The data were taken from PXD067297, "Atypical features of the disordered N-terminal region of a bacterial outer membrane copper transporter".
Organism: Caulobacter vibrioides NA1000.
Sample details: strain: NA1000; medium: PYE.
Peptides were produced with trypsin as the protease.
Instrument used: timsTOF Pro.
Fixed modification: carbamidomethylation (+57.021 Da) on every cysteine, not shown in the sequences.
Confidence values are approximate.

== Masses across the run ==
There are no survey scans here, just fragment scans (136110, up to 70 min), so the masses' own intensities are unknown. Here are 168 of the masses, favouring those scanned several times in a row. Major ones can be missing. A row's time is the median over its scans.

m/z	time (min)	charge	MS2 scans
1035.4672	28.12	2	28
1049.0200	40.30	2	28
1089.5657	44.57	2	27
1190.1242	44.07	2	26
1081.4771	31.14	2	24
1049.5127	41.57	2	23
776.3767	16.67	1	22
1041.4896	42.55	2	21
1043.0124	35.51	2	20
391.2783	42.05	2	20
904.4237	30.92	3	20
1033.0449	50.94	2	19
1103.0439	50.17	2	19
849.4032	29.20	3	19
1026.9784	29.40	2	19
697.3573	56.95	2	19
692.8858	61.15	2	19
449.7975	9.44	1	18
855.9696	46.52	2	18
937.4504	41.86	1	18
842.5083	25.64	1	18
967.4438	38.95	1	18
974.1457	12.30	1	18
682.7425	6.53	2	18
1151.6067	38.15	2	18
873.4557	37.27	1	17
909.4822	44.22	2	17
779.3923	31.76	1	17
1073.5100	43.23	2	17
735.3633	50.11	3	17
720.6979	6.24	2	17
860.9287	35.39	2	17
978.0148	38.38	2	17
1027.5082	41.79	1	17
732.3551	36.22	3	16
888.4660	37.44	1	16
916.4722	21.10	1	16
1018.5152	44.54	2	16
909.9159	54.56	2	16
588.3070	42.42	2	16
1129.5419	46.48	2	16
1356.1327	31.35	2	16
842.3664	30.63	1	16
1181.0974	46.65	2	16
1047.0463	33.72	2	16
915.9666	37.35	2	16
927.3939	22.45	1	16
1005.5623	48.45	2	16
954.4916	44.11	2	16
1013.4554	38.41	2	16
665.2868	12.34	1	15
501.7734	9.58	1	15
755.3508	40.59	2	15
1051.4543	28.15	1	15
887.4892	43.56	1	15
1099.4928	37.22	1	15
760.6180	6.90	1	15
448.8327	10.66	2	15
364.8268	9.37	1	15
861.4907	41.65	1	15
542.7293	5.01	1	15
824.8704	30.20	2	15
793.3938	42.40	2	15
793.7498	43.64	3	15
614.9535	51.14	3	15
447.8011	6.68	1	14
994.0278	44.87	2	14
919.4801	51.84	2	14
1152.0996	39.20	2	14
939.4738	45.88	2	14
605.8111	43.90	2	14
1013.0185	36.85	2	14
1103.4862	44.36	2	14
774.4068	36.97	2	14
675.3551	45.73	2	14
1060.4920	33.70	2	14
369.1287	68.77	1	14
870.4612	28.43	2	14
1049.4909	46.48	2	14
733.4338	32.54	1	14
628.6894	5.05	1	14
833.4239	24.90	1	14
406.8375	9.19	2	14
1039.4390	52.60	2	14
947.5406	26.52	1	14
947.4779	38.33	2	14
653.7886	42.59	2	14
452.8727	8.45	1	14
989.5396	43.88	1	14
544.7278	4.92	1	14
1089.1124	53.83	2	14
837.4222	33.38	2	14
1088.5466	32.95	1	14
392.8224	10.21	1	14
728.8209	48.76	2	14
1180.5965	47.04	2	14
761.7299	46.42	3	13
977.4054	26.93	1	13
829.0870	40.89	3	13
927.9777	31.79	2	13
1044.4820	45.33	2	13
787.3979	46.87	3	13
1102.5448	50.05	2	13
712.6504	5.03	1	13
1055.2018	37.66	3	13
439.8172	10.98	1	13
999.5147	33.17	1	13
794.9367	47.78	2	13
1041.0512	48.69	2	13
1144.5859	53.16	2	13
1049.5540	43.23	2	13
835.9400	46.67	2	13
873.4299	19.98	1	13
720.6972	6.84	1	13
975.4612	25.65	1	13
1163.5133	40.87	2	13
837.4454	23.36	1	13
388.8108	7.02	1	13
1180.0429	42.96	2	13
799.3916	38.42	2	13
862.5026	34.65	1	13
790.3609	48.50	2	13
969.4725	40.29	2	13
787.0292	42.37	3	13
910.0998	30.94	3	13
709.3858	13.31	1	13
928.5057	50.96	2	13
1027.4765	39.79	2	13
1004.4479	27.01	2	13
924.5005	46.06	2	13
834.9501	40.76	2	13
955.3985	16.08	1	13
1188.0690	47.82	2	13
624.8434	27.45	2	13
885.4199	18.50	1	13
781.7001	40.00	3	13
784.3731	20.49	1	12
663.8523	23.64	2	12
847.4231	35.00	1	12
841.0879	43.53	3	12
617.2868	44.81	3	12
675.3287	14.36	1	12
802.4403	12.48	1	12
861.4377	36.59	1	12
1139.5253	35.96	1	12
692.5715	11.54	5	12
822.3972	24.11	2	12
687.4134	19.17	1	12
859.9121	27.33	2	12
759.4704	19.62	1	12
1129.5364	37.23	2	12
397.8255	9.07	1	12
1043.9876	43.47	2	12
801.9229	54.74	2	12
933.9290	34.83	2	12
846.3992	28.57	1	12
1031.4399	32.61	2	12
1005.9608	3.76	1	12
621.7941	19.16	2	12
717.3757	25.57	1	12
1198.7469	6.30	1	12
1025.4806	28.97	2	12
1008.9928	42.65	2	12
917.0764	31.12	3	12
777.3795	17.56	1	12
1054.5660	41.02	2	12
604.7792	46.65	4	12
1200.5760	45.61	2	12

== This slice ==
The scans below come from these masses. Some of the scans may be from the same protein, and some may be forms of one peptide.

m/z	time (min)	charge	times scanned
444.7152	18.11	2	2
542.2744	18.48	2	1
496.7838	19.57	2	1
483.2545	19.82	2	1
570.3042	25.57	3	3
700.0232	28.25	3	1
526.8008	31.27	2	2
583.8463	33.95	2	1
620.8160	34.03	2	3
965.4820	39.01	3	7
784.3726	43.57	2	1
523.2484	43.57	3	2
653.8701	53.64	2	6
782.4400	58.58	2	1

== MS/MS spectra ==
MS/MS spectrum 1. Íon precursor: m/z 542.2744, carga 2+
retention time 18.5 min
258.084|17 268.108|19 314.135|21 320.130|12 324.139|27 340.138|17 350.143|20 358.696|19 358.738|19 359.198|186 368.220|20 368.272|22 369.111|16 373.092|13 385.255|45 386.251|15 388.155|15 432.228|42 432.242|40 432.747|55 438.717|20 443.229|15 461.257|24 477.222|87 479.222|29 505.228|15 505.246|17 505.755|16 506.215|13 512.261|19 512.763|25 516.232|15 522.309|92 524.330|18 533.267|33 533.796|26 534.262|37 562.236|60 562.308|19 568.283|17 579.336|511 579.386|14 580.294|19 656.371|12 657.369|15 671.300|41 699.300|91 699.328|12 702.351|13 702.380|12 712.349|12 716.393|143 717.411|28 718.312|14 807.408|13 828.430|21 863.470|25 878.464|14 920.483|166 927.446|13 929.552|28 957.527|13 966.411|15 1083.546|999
Fragment ions: {"385.26": "y3 +PLR", "522.31": "y4 +H", "579.34": "y5 +G", "716.39": "y6 +H", "358.70": "y6^2", "863.47": "y7 +F", "432.24": "y7^2", "920.48": "y8 +G", "505.23": "b4", "562.24": "b5 +G", "699.30": "b6 +H", "562.31": "y5-NH3", "350.14": "b3-H2O", "477.22": "a4", "671.30": "a6", "533.27": "precursor-H2O^2", "1083.55": "precursor"}
Candidates:
* YGFHGHPLR [99%]
Source protein: NADH-quinone oxidoreductase subunit C (nuoC, Q9A6X2)

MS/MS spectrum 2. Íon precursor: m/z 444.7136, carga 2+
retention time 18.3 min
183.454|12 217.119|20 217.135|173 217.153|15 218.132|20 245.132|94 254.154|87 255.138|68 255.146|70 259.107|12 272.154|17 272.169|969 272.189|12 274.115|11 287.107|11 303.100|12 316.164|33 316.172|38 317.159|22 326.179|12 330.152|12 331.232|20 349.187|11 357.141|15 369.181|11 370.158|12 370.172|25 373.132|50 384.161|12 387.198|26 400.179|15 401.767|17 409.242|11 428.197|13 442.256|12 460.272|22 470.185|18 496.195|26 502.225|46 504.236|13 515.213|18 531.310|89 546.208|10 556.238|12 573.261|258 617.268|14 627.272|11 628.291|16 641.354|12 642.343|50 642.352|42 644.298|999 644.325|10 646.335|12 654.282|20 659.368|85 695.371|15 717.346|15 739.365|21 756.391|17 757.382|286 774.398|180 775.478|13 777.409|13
Fragment ions: {"272.17": "y2 +PR", "387.20": "y3 +D", "573.26": "y5 +AD", "644.30": "y6 +A", "757.38": "y7 +L", "245.13": "b2 +ML", "316.17": "b3 +A", "255.15": "y2-NH3", "370.17": "y3-NH3", "556.24": "y5-NH3", "627.27": "y6-NH3", "739.37": "y7-H2O", "217.14": "a2", "373.13": "int(AADD)"}
Candidates:
* MLAADDPR [99%]
Source protein: Poly(A) polymerase/tRNA-nucleotidyltransferase (CCNA_00413, A0A0H3C6S6)

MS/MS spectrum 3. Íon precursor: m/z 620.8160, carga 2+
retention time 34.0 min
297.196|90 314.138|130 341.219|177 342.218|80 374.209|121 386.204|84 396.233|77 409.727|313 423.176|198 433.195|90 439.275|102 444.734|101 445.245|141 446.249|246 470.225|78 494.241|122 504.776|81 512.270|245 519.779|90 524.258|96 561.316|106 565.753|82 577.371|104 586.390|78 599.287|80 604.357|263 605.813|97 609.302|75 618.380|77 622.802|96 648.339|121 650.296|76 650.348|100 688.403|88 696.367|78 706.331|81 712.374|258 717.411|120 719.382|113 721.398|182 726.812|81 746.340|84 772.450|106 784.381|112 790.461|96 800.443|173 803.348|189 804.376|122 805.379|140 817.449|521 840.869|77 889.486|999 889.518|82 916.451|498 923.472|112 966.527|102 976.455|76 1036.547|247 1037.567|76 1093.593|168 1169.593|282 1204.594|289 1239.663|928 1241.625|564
Fragment ions: {"746.34": "y7", "916.45": "y9 +LG", "1169.59": "y12 +PGV", "719.38": "b8", "409.73": "b9^2 +V", "889.49": "b10 +A", "445.25": "b10^2", "1036.55": "b11 +F", "1093.59": "b12 +G", "800.44": "b9-H2O", "561.32": "int(PGVLGH)"}
Candidates:
* APGVLGHSVAFGE [99%]
Source protein: NADH-quinone oxidoreductase subunit C (nuoC, Q9A6X2)

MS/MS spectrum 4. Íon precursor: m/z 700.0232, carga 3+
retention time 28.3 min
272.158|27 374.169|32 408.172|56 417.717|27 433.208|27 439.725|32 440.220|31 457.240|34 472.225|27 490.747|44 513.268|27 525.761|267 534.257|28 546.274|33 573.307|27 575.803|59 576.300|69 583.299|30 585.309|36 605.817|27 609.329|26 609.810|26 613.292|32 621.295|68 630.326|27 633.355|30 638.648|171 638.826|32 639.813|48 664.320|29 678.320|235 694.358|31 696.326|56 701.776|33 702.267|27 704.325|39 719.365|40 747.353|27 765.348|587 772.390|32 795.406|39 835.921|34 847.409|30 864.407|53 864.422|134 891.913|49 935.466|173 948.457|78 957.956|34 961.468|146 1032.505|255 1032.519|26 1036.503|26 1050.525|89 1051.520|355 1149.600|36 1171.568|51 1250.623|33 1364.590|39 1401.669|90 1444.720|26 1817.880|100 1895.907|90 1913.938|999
Fragment ions: {"408.17": "y3 +PYE", "621.30": "y5 +GR", "678.32": "y6 +G", "765.35": "y7 +S", "864.42": "y8 +V", "935.47": "y9 +A", "1036.50": "y10 +T", "1149.60": "y11 +I", "1250.62": "y12 +T", "1444.72": "y14 +HG", "1913.94": "y19", "638.65": "y19^3", "546.27": "y4-H2O", "747.35": "y7-H2O", "374.17": "y7-H2O^2", "847.41": "y8-NH3", "1895.91": "y19-H2O", "948.46": "y19-H2O^2", "573.31": "b12-H2O^2", "694.36": "precursor-NH3^3", "272.16": "int(GTI)"}
Candidates:
* AIPTGVDHGTITAVSGGRPYE [99%]
Source protein: Poly(A) polymerase/tRNA-nucleotidyltransferase (CCNA_00413, A0A0H3C6S6)

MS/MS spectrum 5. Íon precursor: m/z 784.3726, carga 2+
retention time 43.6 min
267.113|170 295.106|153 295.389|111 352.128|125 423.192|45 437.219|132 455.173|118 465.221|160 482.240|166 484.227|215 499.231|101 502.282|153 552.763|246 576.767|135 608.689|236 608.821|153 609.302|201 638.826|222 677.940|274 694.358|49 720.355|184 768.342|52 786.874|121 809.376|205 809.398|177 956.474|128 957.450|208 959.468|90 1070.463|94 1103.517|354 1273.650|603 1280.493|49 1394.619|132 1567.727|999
Fragment ions: {"694.36": "y6", "809.40": "y7 +D", "956.47": "y8 +F", "1103.52": "y9 +F", "1273.65": "y11 +GI", "295.11": "b2 +MY", "352.13": "b3 +G", "465.22": "b4 +I", "267.11": "a2", "437.22": "a4"}
Candidates:
* MYGIFFDGHPDLR [99%]
Source protein: NADH-quinone oxidoreductase subunit C (nuoC, Q9A6X2)

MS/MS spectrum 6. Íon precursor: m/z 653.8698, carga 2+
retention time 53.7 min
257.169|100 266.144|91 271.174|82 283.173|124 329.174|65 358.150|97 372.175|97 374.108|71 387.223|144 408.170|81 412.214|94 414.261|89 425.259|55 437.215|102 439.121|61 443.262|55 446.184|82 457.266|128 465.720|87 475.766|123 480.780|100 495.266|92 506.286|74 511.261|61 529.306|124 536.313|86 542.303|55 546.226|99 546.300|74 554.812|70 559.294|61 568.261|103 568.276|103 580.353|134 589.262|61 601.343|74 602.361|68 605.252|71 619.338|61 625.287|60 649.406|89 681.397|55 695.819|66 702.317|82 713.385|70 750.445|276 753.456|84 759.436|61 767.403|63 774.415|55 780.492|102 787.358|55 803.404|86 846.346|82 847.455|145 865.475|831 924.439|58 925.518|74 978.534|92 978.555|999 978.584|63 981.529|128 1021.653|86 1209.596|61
Fragment ions: {"536.31": "y4", "649.41": "y5 +L", "750.45": "y6 +T", "865.48": "y7 +D", "978.56": "y8 +I", "329.17": "b4", "271.17": "y2-NH3", "847.46": "y7-H2O", "480.78": "y8-H2O^2"}
Candidates:
* AASVIDTLTFLR [90%]
Source protein: NADH-quinone oxidoreductase subunit C (nuoC, Q9A6X2)

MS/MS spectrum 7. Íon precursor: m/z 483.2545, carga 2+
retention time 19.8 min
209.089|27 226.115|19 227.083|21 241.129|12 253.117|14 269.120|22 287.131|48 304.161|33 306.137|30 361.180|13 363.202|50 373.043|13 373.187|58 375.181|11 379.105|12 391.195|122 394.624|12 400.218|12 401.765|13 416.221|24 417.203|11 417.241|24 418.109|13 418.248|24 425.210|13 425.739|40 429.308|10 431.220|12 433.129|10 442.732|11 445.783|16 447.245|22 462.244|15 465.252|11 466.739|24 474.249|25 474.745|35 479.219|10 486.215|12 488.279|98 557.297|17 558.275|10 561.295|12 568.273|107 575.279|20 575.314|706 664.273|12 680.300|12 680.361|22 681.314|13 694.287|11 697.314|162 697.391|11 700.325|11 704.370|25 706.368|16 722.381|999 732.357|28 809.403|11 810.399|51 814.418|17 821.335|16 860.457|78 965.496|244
Fragment ions: {"304.16": "y2 +ER", "417.24": "y3 +I", "488.28": "y4 +A", "575.31": "y5 +S", "722.38": "y6 +F", "425.74": "y7^2 +K", "391.20": "b3 +DKF", "287.13": "y2-NH3", "400.22": "y3-NH3", "557.30": "y5-H2O", "558.28": "y5-NH3", "704.37": "y6-H2O", "226.12": "b2-H2O", "373.19": "b3-H2O", "363.20": "a3", "474.25": "precursor-H2O^2", "474.75": "precursor-NH3^2", "965.50": "precursor"}
Candidates:
* DKFSAIER [99%]
Source protein: Poly(A) polymerase/tRNA-nucleotidyltransferase (CCNA_00413, A0A0H3C6S6)

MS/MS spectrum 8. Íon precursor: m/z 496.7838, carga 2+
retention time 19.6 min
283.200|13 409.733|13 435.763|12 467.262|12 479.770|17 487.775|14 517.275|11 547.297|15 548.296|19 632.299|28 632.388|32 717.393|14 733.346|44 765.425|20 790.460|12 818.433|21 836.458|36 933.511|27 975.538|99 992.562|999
Fragment ions: {"765.43": "y7", "836.46": "y8 +A", "547.30": "b5", "717.39": "b7 +LG", "409.73": "b8^2 +T", "487.78": "precursor-H2O^2", "992.56": "precursor"}
Candidates:
* RAVYGLGTR [90%]
Source protein: Poly(A) polymerase/tRNA-nucleotidyltransferase (CCNA_00413, A0A0H3C6S6)

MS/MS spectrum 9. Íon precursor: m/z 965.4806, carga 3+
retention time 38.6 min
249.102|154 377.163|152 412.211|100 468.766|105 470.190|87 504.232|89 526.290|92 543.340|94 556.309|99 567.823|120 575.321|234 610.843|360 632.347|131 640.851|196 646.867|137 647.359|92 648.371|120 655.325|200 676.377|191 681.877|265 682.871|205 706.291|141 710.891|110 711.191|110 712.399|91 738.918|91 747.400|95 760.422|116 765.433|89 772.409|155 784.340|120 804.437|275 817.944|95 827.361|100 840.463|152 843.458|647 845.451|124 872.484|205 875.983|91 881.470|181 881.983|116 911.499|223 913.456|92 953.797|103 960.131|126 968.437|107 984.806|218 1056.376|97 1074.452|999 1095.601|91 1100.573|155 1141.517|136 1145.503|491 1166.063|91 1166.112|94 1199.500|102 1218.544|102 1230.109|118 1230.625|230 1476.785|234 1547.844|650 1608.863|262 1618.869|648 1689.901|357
Fragment ions: none
Candidates: not identified

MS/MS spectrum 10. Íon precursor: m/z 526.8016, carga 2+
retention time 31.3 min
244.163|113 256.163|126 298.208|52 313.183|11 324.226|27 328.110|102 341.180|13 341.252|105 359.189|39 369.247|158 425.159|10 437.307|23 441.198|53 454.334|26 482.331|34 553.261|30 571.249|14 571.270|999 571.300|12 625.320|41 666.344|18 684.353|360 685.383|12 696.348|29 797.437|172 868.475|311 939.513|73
Fragment ions: {"244.16": "y2 +PK", "359.19": "y3 +D", "571.27": "y5 +PD", "684.35": "y6 +I", "797.44": "y7 +L", "868.48": "y8 +A", "939.51": "y9 +A", "256.16": "b3 +LAA", "369.25": "b4 +L", "482.33": "b5 +I", "341.18": "y3-H2O", "553.26": "y5-H2O", "666.34": "y6-H2O", "341.25": "a4", "454.33": "a5", "298.21": "int(ALI)", "324.23": "int(LIP)", "328.11": "int(PDD)", "441.20": "int(IPDD)"}
Candidates:
* LAALIPDDPK [99%]
Source protein: Poly(A) polymerase/tRNA-nucleotidyltransferase (CCNA_00413, A0A0H3C6S6)

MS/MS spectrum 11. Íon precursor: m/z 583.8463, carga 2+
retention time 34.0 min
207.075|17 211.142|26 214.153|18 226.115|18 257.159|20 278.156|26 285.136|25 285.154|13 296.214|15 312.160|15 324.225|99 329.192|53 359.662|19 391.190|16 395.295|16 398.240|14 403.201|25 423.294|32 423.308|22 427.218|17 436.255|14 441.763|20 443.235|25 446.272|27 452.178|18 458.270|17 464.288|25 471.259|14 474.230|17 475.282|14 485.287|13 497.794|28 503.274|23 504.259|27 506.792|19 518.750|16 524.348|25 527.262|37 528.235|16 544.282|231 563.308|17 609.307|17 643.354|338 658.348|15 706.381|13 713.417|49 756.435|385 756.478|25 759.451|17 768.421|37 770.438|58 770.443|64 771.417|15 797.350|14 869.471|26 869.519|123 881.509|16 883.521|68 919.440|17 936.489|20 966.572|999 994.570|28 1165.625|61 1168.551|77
Fragment ions: {"329.19": "y3 +PGR", "443.24": "y4 +N", "544.28": "y5 +T", "643.35": "y6 +V", "756.44": "y7 +L", "869.52": "y8 +L", "966.57": "y9 +P", "524.35": "b5", "527.26": "y5-NH3", "211.14": "int(PL)", "324.23": "int(PLL)", "423.29": "int(VPLL)"}
Candidates:
* TVPLLVTNPGR [99%]
Source protein: Zinc ribbon domain protein (CCNA_02211, A0A0H3CA43)

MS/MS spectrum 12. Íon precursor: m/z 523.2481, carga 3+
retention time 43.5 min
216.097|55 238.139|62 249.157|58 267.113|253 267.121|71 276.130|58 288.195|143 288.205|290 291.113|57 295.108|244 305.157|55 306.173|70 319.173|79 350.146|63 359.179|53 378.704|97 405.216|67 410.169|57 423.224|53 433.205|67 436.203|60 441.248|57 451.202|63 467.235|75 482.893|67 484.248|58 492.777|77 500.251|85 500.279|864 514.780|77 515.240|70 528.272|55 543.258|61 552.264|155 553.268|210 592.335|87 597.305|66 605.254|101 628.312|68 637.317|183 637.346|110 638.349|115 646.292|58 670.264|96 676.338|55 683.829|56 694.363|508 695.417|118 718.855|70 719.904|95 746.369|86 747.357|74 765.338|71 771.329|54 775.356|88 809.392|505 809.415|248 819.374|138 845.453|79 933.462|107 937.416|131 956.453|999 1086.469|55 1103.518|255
Same neutral mass as scan 5, at another charge and at about the same time. Recurring here: scan 5's b2, y6, y7, y8 and y9.
Fragment ions: {"288.21": "y2 +LR", "500.28": "y4 +PD", "637.35": "y5 +H", "319.17": "y5^2", "694.36": "y6 +G", "809.39": "y7 +D", "956.45": "y8 +F", "1103.52": "y9 +F", "552.26": "y9^2", "637.32": "y11^2 +GI", "718.86": "y12^2 +Y", "295.11": "b2 +MY", "543.26": "y9-H2O^2", "628.31": "y11-H2O^2", "267.11": "a2", "350.15": "int(HPD)", "410.17": "int(FFD)"}
Candidates:
* MYGIFFDGHPDLR [99%]
Source protein: NADH-quinone oxidoreductase subunit C (nuoC, Q9A6X2)

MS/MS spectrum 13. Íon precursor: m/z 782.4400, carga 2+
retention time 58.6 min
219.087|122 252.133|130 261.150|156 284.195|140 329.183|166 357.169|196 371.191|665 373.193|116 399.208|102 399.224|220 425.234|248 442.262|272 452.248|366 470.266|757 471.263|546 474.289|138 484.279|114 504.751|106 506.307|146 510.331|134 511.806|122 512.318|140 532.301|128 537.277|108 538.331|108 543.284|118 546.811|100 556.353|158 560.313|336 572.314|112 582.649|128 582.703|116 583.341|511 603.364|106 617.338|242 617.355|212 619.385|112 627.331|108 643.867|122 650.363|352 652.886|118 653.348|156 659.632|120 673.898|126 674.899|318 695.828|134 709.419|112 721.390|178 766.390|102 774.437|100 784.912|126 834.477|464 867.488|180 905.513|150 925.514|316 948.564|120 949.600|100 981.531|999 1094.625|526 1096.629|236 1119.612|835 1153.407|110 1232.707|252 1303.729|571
Fragment ions: {"867.49": "y8", "981.53": "y10 +GG", "1094.63": "y11 +L", "371.19": "b4", "470.27": "b5 +V", "583.34": "b6 +L", "1119.61": "b12", "560.31": "b12^2", "1232.71": "b13 +L", "1303.73": "b14 +A", "452.25": "b5-H2O", "442.26": "a5", "329.18": "int(LGGT)", "399.22": "int(LADV)"}
Candidates:
* ALADVLGGTLHALALE [90%]
Source protein: BolA-related transcriptional regulator (CCNA_02589, A0A0H3CCI0)

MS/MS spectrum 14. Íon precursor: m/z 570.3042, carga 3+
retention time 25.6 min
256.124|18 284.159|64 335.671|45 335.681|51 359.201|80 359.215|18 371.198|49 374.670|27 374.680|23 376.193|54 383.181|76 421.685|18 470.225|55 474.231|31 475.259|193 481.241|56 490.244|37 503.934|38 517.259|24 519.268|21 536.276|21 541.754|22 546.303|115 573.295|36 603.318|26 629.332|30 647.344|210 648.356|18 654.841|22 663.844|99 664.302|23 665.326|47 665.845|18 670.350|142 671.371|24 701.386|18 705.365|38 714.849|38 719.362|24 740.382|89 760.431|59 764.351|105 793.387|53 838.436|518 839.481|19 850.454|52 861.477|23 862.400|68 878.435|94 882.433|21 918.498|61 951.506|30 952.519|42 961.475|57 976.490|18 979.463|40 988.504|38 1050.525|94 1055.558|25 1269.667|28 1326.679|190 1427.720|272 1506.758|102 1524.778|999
Compared with scan 4, the neutral mass is about 389.16 Da lighter. Shifted by that mass: scan 4's y7 to 376.19 (y4 here), y8 to 475.26 (y5 here), y9 to 546.30 (y6 here), y10 to 647.34 (y7 here), y11 to 760.43 (y8 here).
Fragment ions: {"376.19": "y4", "475.26": "y5 +V", "546.30": "y6 +A", "647.34": "y7 +T", "760.43": "y8 +I", "861.48": "y9 +T", "918.50": "y10 +G", "1055.56": "y11 +H", "1269.67": "y13 +VD", "1326.68": "y14 +G", "663.84": "y14^2", "1427.72": "y15 +T", "1524.78": "y16 +P", "629.33": "y7-H2O", "654.84": "y14-H2O^2", "705.37": "y15-H2O^2", "1506.76": "y16-H2O", "573.30": "b12-H2O^2", "470.23": "int(PTGVD)"}
Candidates:
* AIPTGVDHGTITAVSGGR [99%]
Source protein: Poly(A) polymerase/tRNA-nucleotidyltransferase (CCNA_00413, A0A0H3C6S6)

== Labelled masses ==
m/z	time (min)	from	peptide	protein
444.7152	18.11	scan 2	MLAADDPR	Poly(A) polymerase/tRNA-nucleotidyltransferase (A0A0H3C6S6)
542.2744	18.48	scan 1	YGFHGHPLR	nuoC
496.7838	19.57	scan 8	RAVYGLGTR	Poly(A) polymerase/tRNA-nucleotidyltransferase (A0A0H3C6S6)
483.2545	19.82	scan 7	DKFSAIER	Poly(A) polymerase/tRNA-nucleotidyltransferase (A0A0H3C6S6)
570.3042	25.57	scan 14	AIPTGVDHGTITAVSGGR	Poly(A) polymerase/tRNA-nucleotidyltransferase (A0A0H3C6S6)
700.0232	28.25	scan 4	AIPTGVDHGTITAVSGGRPYE	Poly(A) polymerase/tRNA-nucleotidyltransferase (A0A0H3C6S6)
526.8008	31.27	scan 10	LAALIPDDPK	Poly(A) polymerase/tRNA-nucleotidyltransferase (A0A0H3C6S6)
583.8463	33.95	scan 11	TVPLLVTNPGR	Zinc ribbon domain protein (A0A0H3CA43)
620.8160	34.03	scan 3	APGVLGHSVAFGE	nuoC
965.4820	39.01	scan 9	unknown	-
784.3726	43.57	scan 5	MYGIFFDGHPDLR	nuoC
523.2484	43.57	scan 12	MYGIFFDGHPDLR	nuoC
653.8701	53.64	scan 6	AASVIDTLTFLR	nuoC
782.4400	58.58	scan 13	ALADVLGGTLHALALE	BolA-related transcriptional regulator (A0A0H3CCI0)

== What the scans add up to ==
- Scans 1, 3, 5, 6 and 12: 4 peptides of NADH-quinone oxidoreductase subunit C (nuoC, Q9A6X2). These scans cover residues 16-28, 35-46, 118-130 and 136-144 of its 197 residues.
- Scans 2, 4, 7, 8, 10 and 14: 6 peptides of Poly(A) polymerase/tRNA-nucleotidyltransferase (CCNA_00413, A0A0H3C6S6). These scans cover residues 74-94, 217-224, 269-278, 318-326 and 400-407 of its 417 residues.